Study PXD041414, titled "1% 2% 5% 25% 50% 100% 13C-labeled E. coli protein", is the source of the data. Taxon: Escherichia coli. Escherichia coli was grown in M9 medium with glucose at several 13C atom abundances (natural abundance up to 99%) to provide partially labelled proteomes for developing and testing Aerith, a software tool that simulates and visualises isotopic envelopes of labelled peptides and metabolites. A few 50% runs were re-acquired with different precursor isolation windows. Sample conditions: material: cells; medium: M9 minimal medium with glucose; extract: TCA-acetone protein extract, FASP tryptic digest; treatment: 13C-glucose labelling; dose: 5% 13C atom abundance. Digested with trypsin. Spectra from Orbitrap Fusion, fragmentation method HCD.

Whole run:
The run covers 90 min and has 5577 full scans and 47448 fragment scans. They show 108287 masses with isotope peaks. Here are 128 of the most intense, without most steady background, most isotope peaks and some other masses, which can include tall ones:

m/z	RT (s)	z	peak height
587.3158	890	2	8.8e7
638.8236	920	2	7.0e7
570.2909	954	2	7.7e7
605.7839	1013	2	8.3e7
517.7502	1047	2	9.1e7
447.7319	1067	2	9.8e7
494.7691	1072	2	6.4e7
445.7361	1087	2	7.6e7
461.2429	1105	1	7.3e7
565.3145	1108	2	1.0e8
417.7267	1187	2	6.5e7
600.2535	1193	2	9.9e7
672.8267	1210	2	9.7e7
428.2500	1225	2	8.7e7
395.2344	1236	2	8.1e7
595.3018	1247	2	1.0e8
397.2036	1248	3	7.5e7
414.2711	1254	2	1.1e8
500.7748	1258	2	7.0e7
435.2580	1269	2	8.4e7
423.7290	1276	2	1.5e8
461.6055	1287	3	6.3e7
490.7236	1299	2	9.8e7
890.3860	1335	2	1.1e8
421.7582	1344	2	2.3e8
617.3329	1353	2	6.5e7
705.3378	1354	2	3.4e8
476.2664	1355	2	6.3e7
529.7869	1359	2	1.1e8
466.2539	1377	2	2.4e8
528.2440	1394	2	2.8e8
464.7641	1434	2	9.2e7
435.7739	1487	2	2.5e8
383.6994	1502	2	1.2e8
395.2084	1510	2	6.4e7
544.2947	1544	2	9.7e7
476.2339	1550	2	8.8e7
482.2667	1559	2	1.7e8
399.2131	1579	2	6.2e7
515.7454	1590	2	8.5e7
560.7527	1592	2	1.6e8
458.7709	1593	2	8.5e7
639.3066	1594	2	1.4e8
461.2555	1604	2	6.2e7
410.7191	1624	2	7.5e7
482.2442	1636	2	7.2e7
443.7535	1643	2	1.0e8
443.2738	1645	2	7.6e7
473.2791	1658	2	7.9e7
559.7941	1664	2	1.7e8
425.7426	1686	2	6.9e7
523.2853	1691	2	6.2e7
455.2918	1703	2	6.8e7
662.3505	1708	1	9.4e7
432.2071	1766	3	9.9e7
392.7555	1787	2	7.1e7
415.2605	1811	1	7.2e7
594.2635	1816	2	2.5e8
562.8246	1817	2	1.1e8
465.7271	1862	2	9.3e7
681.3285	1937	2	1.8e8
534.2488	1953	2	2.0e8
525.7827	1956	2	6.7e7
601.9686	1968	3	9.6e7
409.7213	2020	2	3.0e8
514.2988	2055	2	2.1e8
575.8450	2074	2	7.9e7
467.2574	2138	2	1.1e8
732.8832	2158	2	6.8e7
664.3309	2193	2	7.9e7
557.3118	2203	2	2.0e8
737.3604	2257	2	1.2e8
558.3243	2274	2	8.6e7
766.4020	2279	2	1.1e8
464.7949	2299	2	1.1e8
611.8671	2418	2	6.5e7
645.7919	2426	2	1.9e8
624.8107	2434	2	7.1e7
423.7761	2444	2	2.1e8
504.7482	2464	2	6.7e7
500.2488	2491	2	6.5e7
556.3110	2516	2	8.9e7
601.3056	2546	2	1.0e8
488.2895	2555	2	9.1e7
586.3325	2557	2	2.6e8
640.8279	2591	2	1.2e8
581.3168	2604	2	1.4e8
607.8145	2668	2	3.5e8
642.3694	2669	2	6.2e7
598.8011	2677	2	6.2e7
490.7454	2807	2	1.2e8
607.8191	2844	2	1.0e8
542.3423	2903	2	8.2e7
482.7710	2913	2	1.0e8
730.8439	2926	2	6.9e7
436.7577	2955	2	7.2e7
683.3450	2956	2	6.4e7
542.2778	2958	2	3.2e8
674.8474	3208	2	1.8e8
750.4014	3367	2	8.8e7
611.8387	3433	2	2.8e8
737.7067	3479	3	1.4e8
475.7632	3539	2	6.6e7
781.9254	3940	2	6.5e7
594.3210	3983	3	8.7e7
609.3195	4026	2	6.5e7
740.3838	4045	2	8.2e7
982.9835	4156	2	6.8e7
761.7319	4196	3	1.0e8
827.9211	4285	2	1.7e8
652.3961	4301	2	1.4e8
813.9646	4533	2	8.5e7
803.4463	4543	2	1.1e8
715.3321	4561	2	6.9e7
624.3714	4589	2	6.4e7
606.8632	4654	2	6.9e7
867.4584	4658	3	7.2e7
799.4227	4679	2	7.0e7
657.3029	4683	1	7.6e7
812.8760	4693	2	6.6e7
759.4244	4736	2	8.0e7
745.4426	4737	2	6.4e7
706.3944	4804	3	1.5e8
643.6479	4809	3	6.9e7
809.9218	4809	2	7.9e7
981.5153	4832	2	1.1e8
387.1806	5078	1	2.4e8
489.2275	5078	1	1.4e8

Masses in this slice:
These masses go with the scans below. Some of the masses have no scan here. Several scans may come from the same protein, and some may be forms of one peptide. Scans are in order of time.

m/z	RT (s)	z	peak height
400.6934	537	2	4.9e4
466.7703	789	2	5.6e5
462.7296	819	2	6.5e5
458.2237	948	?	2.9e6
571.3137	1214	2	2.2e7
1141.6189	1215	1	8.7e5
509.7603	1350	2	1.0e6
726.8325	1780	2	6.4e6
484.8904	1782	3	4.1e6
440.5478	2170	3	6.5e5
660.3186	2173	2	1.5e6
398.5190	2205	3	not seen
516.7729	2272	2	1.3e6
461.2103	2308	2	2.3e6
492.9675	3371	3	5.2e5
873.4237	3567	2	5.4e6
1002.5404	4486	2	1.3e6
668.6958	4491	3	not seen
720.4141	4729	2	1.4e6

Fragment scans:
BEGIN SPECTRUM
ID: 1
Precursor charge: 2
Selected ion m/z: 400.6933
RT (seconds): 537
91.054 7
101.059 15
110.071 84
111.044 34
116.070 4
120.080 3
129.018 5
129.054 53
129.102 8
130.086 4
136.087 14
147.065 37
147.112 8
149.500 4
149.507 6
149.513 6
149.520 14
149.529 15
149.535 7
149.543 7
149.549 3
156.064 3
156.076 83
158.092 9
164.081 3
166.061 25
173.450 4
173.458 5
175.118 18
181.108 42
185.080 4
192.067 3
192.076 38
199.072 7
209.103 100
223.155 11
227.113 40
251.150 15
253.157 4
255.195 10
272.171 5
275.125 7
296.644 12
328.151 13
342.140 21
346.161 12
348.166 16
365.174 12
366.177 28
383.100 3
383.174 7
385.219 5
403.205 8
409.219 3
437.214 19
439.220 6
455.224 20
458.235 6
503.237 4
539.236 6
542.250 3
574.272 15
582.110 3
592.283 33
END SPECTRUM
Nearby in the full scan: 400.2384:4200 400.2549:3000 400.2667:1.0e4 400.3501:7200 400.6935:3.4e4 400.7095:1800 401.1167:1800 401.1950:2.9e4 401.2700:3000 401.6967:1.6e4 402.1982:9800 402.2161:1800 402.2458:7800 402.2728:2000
Peak labels: 110.071 = immonium H, 156.076 = y1, 181.108 = a2, 209.103 = b2, 223.155 = internal HL-CO, 227.113 = y2, 251.150 = internal HL, 275.125 = internal HH, 296.644 = y5++, 328.151 = b3-H2O, 342.140 = y3, 346.161 = b3, 365.174 = y6++, 366.177 = internal HLD, 437.214 = y4-H2O, 455.224 = y4, 503.237 = internal HHLD, 574.272 = b5, 592.283 = y5
Suggested sequence: AHHLDAH
Probability: 0.99
Protein: Bifunctional chorismate mutase/prephenate dehydratase (pheA, P0A9J9)

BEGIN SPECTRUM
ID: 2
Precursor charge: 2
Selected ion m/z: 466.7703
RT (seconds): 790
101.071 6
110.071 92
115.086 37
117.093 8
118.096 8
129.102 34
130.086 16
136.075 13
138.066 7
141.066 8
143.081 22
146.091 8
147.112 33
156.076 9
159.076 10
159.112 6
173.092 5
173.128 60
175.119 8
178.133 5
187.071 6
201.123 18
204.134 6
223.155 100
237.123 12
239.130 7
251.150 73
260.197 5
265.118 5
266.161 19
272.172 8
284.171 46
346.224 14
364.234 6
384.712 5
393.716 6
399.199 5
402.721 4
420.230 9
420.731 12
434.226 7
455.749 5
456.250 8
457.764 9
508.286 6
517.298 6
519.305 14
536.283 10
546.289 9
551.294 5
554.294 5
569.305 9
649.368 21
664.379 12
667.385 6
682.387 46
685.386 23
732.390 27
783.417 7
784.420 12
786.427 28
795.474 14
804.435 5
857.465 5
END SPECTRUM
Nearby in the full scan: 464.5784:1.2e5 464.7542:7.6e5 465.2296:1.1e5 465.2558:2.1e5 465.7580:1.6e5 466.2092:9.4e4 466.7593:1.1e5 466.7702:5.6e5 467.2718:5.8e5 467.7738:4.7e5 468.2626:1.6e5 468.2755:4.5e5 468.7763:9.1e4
Peak labels: 110.071 = immonium H, 129.102 = y1-H2O, 130.086 = y1-NH3, 147.112 = y1, 223.155 = a2, 251.150 = b2, 266.161 = y2-H2O, 284.171 = y2, 346.224 = b3-H2O, 364.234 = b3, 384.712 = b7-H2O++, 393.716 = b7++, 399.199 = y3, 457.764 = p-H2O++, 551.294 = y5-H2O, 569.305 = y5, 649.368 = b6, 664.379 = y6-H2O, 682.387 = y6, 786.427 = b7, 795.474 = y7
Suggested sequence: HILGLDHK
Probability: 0.99
Protein: Stationary-phase-induced ribosome-associated protein (sra, P68193)

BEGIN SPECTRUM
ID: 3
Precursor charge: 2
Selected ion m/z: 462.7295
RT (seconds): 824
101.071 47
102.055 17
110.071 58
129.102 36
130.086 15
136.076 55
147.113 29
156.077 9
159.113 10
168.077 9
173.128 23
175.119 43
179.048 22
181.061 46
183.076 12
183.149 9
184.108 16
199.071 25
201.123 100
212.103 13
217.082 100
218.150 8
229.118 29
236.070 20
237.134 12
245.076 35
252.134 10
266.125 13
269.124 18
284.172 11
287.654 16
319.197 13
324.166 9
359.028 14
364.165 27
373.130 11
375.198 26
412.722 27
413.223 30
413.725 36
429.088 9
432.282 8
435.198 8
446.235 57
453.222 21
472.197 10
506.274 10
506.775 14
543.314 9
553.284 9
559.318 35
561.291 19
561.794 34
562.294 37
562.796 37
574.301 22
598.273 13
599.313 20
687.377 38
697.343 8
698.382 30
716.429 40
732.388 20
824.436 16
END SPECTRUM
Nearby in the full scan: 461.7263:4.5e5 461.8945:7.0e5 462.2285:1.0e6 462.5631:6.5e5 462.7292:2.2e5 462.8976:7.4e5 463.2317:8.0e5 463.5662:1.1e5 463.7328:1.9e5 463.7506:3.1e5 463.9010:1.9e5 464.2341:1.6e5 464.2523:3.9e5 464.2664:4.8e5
Peak labels: nothing assigned
Suggested sequence: unidentified

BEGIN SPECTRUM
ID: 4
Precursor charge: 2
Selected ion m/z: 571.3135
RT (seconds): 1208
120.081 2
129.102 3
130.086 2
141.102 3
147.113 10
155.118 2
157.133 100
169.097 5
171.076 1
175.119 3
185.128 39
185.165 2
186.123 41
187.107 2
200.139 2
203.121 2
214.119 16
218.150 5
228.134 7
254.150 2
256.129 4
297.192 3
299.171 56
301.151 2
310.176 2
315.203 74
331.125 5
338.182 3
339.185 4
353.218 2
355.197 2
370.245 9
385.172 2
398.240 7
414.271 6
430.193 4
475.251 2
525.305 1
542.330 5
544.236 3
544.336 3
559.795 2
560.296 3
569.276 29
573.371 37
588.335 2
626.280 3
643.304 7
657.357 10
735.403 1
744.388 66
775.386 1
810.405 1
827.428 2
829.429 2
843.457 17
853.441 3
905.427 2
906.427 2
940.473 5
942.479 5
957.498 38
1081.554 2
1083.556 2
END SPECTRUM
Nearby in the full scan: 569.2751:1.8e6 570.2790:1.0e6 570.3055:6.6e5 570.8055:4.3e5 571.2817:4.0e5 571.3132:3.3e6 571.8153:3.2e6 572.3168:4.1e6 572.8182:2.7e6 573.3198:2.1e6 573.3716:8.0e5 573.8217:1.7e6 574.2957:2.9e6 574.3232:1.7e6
Peak labels: 129.102 = y1-H2O, 130.086 = y1-NH3, 141.102 = internal PA-CO, 147.113 = y1, 157.133 = a2, 169.097 = internal PA, 185.128 = b2, 186.123 = internal NV-CO, 187.107 = internal VS, 200.139 = y2-H2O, 214.119 = internal NV, 218.150 = y2, 228.134 = internal IN, 297.192 = y3-H2O, 299.171 = b3, 301.151 = internal NVS, 315.203 = y3, 331.125 = internal SDQ, 370.245 = a4, 398.240 = b4, 414.271 = y4, 430.193 = internal VSDQ, 525.305 = y5-NH3, 542.330 = y5, 657.357 = y6, 744.388 = y7, 810.405 = b8-NH3, 827.428 = b8, 843.457 = y8, 940.473 = y9-NH3, 957.498 = y9
Suggested sequence: AINVSDQVPAK
Probability: 0.99
Protein: Bifunctional chorismate mutase/prephenate dehydratase (pheA, P0A9J9)

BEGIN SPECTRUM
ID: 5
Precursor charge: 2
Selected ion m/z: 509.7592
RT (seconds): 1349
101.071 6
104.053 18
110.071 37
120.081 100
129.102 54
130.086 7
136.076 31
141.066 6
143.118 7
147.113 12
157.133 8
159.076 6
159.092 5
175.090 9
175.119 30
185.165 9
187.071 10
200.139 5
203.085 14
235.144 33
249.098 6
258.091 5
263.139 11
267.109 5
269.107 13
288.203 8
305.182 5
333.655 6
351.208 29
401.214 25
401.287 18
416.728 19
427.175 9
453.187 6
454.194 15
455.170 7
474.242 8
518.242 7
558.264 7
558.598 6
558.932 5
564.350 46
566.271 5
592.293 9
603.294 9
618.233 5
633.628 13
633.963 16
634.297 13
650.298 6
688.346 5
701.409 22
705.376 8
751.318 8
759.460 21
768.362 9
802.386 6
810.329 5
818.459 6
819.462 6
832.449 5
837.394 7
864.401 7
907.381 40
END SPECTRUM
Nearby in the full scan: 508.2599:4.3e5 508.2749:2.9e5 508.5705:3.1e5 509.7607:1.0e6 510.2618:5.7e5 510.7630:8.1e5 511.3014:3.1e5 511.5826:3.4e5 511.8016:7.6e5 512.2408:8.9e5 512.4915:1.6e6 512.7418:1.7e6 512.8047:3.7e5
Peak labels: 104.053 = immonium M, 110.071 = immonium H, 136.076 = immonium Y, 159.076 = a2, 175.119 = y1, 187.071 = b2, 288.203 = y2, 351.208 = y5++, 401.287 = y3, 416.728 = y6++, 427.175 = a4, 455.170 = b4, 474.242 = y7++, 564.350 = y4, 618.233 = b5, 701.409 = y5, 832.449 = y6
Suggested sequence: ADMHYIIR
Probability: 0.99
Protein: Peptidase T (pepT, P65804)

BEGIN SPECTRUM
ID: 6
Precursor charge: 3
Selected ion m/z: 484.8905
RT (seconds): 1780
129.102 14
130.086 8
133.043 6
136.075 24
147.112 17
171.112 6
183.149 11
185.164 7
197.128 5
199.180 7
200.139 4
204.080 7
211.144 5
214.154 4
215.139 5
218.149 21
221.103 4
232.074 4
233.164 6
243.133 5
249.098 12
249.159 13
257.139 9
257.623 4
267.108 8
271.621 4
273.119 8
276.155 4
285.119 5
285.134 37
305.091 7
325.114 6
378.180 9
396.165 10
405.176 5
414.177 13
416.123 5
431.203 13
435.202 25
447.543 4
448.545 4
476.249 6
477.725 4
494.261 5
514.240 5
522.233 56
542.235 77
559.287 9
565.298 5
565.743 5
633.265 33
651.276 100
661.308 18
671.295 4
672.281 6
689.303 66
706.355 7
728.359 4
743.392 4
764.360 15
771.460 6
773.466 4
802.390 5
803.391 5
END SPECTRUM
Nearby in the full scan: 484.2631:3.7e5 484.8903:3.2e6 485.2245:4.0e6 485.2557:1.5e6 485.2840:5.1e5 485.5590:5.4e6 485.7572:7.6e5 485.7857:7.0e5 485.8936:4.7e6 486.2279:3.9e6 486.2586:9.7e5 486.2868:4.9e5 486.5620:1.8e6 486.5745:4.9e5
Peak labels: 129.102 = y1-H2O, 130.086 = y1-NH3, 133.043 = immonium C(cam), 147.112 = y1, 200.139 = y2-H2O, 204.080 = internal C(cam)A-CO, 215.139 = internal IE-CO, 218.149 = y2, 232.074 = internal C(cam)A, 243.133 = internal IE, 257.139 = a2, 271.621 = b4++, 285.134 = b2, 305.091 = internal SGC(cam), 378.180 = y3, 396.165 = b3-H2O, 405.176 = internal FEQ, 414.177 = b3, 435.202 = y4, 514.240 = a4, 522.233 = y5, 542.235 = b4, 633.265 = y6-H2O, 651.276 = y6, 661.308 = a5, 671.295 = b5-H2O, 672.281 = b5-NH3, 689.303 = b5, 764.360 = y7, 802.390 = b6
Suggested sequence: HFEQFIESGC(cam)AK
Probability: 0.99
Protein: Bifunctional chorismate mutase/prephenate dehydratase (pheA, P0A9J9)

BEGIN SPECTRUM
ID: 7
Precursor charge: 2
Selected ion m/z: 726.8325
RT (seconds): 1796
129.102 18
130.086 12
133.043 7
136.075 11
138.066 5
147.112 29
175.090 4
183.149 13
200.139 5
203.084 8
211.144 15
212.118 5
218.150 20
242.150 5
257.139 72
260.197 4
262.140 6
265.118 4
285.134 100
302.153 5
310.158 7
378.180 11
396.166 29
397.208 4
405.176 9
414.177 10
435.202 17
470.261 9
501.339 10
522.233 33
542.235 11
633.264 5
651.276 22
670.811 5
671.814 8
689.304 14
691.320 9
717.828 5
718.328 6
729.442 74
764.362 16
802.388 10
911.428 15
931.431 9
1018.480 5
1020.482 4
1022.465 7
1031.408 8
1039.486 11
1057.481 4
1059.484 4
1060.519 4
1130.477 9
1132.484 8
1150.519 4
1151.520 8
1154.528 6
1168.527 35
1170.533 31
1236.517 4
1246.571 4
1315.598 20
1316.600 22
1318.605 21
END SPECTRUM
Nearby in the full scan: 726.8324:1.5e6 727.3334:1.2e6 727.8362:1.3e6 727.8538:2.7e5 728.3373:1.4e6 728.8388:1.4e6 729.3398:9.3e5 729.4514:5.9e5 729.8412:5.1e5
Same neutral mass as scan 6, at another charge and at about the same time. Recurring here: scan 6's b6, y1, y2, y3, y4, y5, y6 and y7.
Peak labels: 129.102 = y1-H2O, 130.086 = y1-NH3, 133.043 = immonium C(cam), 147.112 = y1, 200.139 = y2-H2O, 218.150 = y2, 257.139 = a2, 285.134 = b2, 378.180 = y3, 396.166 = b3-H2O, 405.176 = internal FEQ, 414.177 = b3, 435.202 = y4, 522.233 = y5, 542.235 = b4, 633.264 = y6-H2O, 651.276 = y6, 689.304 = b5, 717.828 = p-H2O++, 718.328 = p-H2O++ 13C, 764.362 = y7, 802.388 = b6, 911.428 = y8, 931.431 = b7, 1022.465 = y9-NH3, 1039.486 = y9, 1057.481 = b9-H2O, 1150.519 = y10-H2O, 1168.527 = y10, 1315.598 = y11, 1316.600 = y11 13C
Suggested sequence: HFEQFIESGC(cam)AK
Probability: 0.99
Protein: Bifunctional chorismate mutase/prephenate dehydratase (pheA, P0A9J9)

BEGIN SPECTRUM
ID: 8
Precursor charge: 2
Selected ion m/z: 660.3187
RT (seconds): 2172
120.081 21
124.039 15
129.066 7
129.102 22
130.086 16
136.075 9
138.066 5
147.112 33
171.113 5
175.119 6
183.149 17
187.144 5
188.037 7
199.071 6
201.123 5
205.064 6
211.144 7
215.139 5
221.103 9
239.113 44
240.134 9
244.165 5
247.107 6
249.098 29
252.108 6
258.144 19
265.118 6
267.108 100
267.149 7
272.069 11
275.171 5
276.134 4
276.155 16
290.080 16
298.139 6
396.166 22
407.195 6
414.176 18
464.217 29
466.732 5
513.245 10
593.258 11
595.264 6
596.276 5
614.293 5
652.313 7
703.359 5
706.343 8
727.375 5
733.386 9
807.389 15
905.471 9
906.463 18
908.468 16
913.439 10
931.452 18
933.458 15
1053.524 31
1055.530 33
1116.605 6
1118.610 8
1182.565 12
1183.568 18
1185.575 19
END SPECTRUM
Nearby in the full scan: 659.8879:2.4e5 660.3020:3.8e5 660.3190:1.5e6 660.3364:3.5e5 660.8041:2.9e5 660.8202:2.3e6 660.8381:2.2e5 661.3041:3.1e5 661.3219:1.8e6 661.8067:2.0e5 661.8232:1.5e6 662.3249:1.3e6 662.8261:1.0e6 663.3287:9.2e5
Peak labels: 120.081 = immonium F, 129.102 = y1-H2O, 130.086 = y1-NH3, 147.112 = y1, 187.144 = internal TL-CO, 201.123 = internal VT, 215.139 = internal TL, 239.113 = a2, 249.098 = b2-H2O, 258.144 = y2-H2O, 267.108 = b2, 276.155 = y2, 396.166 = b3-H2O, 407.195 = y3, 414.176 = b3, 464.217 = y4, 513.245 = b4, 593.258 = y5, 596.276 = b5-H2O, 614.293 = b5, 706.343 = y6, 727.375 = b6, 807.389 = y7, 906.463 = y8, 913.439 = b8, 1053.524 = y9, 1182.565 = y10, 1183.568 = y10 13C
Suggested sequence: HEFVTLEGMEK
Probability: 0.99
Protein: Peptidase T (pepT, P65804)

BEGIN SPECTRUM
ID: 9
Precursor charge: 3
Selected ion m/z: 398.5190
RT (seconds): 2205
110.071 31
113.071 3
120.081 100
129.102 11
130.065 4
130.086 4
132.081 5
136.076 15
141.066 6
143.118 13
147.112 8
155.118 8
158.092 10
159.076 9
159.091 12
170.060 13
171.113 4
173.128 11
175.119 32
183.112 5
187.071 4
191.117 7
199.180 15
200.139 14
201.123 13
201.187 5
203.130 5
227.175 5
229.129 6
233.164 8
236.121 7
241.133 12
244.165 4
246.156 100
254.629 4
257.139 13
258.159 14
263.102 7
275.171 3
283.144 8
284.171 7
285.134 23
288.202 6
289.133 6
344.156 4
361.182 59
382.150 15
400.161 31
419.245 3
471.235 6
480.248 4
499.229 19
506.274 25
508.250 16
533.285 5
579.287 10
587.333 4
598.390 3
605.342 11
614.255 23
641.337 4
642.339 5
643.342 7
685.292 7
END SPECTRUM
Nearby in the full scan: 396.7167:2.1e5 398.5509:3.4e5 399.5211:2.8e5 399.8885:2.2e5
Peak labels: 110.071 = immonium H, 120.081 = immonium F, 158.092 = y1-NH3, 159.076 = internal DA-CO, 175.119 = y1, 187.071 = internal DA, 229.129 = y2-NH3, 246.156 = y2, 254.629 = y4++, 257.139 = a2, 263.102 = internal FD, 285.134 = b2, 344.156 = y3-NH3, 361.182 = y3, 382.150 = b3-H2O, 400.161 = b3, 471.235 = a4, 499.229 = b4, 508.250 = y4, 579.287 = y5, 614.255 = b5, 685.292 = b6
Suggested sequence: HFDVDAFDAR isolated at M+1
Probability: 0.99
Protein: Peptidase T (pepT, P65804)

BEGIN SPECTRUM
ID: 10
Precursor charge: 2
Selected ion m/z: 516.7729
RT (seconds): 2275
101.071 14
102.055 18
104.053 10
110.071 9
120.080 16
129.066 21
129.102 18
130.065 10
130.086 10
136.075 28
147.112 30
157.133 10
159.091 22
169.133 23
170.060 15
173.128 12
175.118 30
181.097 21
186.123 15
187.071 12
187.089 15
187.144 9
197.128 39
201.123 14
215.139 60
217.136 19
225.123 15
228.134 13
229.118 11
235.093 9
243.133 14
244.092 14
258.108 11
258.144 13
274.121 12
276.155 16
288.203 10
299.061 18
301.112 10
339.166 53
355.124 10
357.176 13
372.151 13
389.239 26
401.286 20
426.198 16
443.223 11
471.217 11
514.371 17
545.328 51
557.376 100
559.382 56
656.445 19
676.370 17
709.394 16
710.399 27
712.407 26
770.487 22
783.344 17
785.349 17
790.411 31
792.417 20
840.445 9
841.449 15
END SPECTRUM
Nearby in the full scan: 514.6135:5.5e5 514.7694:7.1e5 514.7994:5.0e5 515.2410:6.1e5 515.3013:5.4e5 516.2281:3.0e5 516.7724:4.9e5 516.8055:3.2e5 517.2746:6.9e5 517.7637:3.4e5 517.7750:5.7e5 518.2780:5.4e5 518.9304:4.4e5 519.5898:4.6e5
Peak labels: 102.055 = a1, 104.053 = immonium M, 129.102 = y1-H2O, 130.086 = y1-NH3, 147.112 = y1, 215.139 = a2, 225.123 = b2-H2O, 243.133 = b2, 258.144 = y2-H2O, 276.155 = y2, 339.166 = b3-H2O, 357.176 = b3, 389.239 = y3, 545.328 = y5, 676.370 = y6, 790.411 = y7
Suggested sequence: ELNMGVLEK
Probability: 0.99
Protein: Probable phosphoglycerate mutase GpmB (gpmB, P0A7A3)

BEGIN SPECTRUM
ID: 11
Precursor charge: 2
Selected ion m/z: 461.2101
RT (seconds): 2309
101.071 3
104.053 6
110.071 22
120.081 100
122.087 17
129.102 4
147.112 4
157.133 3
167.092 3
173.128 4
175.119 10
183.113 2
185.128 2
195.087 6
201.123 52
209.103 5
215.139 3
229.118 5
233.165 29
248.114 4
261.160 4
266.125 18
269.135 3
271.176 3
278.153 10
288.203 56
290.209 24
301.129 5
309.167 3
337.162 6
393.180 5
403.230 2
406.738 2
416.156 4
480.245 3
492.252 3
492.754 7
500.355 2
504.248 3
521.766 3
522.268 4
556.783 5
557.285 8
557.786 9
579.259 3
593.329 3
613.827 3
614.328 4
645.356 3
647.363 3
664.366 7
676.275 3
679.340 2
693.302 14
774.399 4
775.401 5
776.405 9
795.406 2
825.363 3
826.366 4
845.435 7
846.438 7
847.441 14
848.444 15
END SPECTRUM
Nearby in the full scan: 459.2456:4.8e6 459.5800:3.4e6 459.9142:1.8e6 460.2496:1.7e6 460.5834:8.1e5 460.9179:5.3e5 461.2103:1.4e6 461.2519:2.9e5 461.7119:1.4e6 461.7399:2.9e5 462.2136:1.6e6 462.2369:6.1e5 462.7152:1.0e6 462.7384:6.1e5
Peak labels: 104.053 = immonium M, 129.102 = y1-H2O, 147.112 = y1, 201.123 = a2, 229.118 = b2, 278.153 = y2, 393.180 = y3, 579.259 = y4, 676.275 = y5-NH3, 693.302 = y5
Suggested sequence: DINWDMK
Probability: 0.99
Protein: Valine--tRNA ligase (valS, P07118)

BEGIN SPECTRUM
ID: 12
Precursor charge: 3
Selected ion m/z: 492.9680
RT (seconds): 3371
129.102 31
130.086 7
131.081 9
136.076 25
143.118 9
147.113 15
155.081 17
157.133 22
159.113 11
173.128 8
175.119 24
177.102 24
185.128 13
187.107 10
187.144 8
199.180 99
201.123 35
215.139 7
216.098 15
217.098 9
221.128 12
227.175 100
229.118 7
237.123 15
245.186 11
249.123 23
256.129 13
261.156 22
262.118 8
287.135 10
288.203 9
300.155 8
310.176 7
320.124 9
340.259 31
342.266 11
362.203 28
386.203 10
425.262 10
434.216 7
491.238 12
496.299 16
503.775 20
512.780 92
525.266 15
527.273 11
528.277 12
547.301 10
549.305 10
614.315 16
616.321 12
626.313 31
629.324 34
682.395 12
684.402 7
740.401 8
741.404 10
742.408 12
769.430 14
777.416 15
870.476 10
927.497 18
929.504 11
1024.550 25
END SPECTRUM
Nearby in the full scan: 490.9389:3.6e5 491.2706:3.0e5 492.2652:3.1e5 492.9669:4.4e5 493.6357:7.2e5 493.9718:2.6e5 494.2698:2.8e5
Peak labels: 155.081 = internal PG, 159.113 = internal SV-CO, 175.119 = y1, 187.107 = internal SV, 199.180 = a2, 227.175 = b2, 256.129 = internal PGT, 288.203 = y2, 340.259 = b3, 425.262 = y3, 496.299 = y4, 503.775 = y10-H2O++, 512.780 = y10++, 682.395 = y6, 769.430 = y7, 870.476 = y8, 927.497 = y9, 1024.550 = y10
Suggested sequence: ILLIPGTSSVAHLR
Probability: 0.99
Protein: Pyridoxine 4-dehydrogenase (pdxI, P25906)

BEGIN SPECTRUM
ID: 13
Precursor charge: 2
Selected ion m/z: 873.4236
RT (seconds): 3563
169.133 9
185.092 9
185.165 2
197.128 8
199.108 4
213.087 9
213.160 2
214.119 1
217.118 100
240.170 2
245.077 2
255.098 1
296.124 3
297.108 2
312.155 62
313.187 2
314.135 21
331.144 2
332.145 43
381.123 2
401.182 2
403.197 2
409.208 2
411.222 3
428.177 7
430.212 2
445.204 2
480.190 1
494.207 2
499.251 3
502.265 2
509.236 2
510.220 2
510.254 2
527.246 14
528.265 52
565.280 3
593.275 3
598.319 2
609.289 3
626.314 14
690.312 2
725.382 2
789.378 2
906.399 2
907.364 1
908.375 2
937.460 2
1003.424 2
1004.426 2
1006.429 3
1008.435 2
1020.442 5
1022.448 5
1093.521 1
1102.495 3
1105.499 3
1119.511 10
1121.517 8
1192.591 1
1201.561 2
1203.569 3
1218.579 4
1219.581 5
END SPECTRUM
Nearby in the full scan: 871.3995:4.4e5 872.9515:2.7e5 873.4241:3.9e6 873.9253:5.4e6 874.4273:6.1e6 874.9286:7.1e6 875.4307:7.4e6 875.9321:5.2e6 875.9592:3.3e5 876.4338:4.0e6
Peak labels: 169.133 = internal VP-CO, 185.092 = internal PS, 185.165 = a2, 197.128 = internal VP, 199.108 = y2-H2O, 213.087 = internal DP, 213.160 = b2, 214.119 = internal NV, 217.118 = y2, 312.155 = internal PVD, 313.187 = internal NVV, 314.135 = y3-H2O, 331.144 = internal LGC(cam), 332.145 = y3, 381.123 = internal GC(cam)Y, 409.208 = internal PVDP, 411.222 = internal VPVD, 428.177 = internal PSEN, 430.212 = b4, 494.207 = internal LGC(cam)Y, 510.254 = y5-H2O, 527.246 = internal PSENV, 528.265 = y5, 565.280 = a5, 593.275 = b5, 626.314 = internal PSENVV, 906.399 = b8, 1003.424 = b9-NH3, 1004.426 = b9-NH3 13C, 1020.442 = b9, 1102.495 = b10-NH3, 1119.511 = b10, 1201.561 = b11-NH3, 1218.579 = b11, 1219.581 = b11 13C
Suggested sequence: VLGC(cam)YPSENVVPVDPT
Probability: 0.99
Protein: Bifunctional chorismate mutase/prephenate dehydratase (pheA, P0A9J9)

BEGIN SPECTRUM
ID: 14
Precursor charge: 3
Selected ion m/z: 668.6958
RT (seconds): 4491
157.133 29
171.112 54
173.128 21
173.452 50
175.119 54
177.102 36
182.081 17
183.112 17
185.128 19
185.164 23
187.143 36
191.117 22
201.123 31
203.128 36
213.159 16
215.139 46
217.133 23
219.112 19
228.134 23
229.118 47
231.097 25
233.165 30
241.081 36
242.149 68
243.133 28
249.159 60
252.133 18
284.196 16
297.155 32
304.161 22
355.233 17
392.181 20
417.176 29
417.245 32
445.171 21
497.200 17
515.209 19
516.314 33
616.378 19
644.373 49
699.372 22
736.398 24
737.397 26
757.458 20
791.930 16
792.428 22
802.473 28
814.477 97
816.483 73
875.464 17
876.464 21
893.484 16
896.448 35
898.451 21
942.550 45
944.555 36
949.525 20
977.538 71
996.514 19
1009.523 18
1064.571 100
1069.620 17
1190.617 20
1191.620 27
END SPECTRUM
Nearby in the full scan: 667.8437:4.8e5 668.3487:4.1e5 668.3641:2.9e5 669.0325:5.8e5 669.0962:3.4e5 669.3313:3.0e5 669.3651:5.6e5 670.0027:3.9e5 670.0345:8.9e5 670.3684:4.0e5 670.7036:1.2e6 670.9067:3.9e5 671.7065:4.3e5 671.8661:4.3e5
Peak labels: 171.112 = b2, 175.119 = y1, 242.149 = b3, 304.161 = y2, 355.233 = b4, 417.245 = y3, 516.314 = y4, 644.373 = y5, 699.372 = b8, 757.458 = y6, 814.477 = y7, 896.448 = b11-H2O, 977.538 = y8, 1009.523 = b12-H2O
Suggested sequence: VAALGSEAGGTLYGLQVLER
Probability: 0.99
Protein: Bifunctional chorismate mutase/prephenate dehydratase (pheA, P0A9J9)

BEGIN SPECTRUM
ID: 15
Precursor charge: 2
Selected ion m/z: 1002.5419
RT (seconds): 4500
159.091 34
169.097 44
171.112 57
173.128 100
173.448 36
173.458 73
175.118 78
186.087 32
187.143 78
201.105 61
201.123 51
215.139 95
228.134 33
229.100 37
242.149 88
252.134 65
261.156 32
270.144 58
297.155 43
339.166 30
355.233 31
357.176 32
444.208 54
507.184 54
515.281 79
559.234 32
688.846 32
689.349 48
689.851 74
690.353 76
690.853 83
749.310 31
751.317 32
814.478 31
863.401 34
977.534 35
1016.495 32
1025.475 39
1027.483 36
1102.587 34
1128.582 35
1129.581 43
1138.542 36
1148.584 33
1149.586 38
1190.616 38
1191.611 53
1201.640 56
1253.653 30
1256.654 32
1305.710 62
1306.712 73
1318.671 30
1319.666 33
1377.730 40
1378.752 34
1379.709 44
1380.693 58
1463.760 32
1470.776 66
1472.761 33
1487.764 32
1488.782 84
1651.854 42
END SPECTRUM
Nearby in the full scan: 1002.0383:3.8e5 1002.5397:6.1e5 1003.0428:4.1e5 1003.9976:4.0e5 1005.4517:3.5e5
Same neutral mass as scan 14, in a different charge state and at about the same time. The peaks in common include scan 14's b2, b3, b4, y1, y7 and y8.
Peak labels: 171.112 = b2, 175.118 = y1, 242.149 = b3, 355.233 = b4, 814.478 = y7, 977.534 = y8, 1305.710 = y12, 1306.712 = y12 13C
Suggested sequence: VAALGSEAGGTLYGLQVLER
Probability: 0.90
Protein: Bifunctional chorismate mutase/prephenate dehydratase (pheA, P0A9J9)

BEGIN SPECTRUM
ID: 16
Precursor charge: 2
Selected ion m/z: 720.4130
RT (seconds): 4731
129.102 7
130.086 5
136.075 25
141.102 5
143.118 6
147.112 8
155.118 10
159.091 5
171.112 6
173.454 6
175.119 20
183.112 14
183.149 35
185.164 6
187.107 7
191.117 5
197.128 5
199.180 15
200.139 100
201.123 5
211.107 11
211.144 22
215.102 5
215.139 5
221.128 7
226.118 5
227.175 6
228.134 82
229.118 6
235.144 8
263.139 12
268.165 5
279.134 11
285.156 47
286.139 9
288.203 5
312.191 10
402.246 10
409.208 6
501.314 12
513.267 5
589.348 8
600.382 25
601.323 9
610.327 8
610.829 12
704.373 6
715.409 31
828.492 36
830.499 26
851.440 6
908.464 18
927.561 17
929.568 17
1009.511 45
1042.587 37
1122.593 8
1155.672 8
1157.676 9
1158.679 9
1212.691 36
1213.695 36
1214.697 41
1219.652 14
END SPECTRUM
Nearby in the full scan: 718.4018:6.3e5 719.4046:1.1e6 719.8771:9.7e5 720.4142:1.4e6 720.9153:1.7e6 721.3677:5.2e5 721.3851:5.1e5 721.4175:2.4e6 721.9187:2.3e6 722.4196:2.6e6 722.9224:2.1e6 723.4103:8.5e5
Peak labels: 143.118 = internal LG-CO, 171.112 = internal LG, 175.119 = y1, 187.107 = internal DV-CO, 200.139 = a2, 201.123 = internal LD-CO, 211.107 = b2-NH3, 215.102 = internal DV, 228.134 = b2, 229.118 = internal LD, 285.156 = b3, 286.139 = internal GLD, 288.203 = y2, 402.246 = y3, 501.314 = y4, 513.267 = b5, 600.382 = y5, 715.409 = y6, 828.492 = y7, 927.561 = y8, 1042.587 = y9, 1155.672 = y10, 1212.691 = y11, 1213.695 = y11 13C, 1214.697 = y11 13C2
Suggested sequence: NLGLDVLDVVNLR
Probability: 0.99
Protein: Pyridoxine 4-dehydrogenase (pdxI, P25906)

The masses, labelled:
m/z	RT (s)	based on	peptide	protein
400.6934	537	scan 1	AHHLDAH	pheA
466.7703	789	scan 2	HILGLDHK	sra
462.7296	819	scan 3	no label	-
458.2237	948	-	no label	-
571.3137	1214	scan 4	AINVSDQVPAK	pheA
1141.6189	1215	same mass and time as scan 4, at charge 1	AINVSDQVPAK	pheA
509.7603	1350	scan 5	ADMHYIIR	pepT
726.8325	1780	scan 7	HFEQFIESGC(cam)AK	pheA
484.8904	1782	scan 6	HFEQFIESGC(cam)AK	pheA
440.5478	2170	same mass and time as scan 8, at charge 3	HEFVTLEGMEK	pepT
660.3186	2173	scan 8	HEFVTLEGMEK	pepT
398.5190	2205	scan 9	HFDVDAFDAR isolated at M+1	pepT
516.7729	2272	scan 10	ELNMGVLEK	gpmB
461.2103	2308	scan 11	DINWDMK	valS
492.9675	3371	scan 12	ILLIPGTSSVAHLR	pdxI
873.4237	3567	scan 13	VLGC(cam)YPSENVVPVDPT	pheA
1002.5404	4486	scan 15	VAALGSEAGGTLYGLQVLER	pheA
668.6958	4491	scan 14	VAALGSEAGGTLYGLQVLER	pheA
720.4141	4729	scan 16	NLGLDVLDVVNLR	pdxI

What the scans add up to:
- Scans 1, 4, 6, 7, 13, 14 and 15: 5 peptides of Bifunctional chorismate mutase/prephenate dehydratase (pheA, P0A9J9). These scans cover residues 65-71, 127-138, 249-268, 287-297 and 371-386 of its 386 residues.
- Scans 5, 8 and 9: 3 peptides of Peptidase T (pepT, P65804). These scans cover residues 181-190, 273-280 and 382-392 of its 408 residues.
- Scans 12 and 16: 2 peptides of Pyridoxine 4-dehydrogenase (pdxI, P25906). These scans cover residues 114-126 and 249-262 of its 286 residues.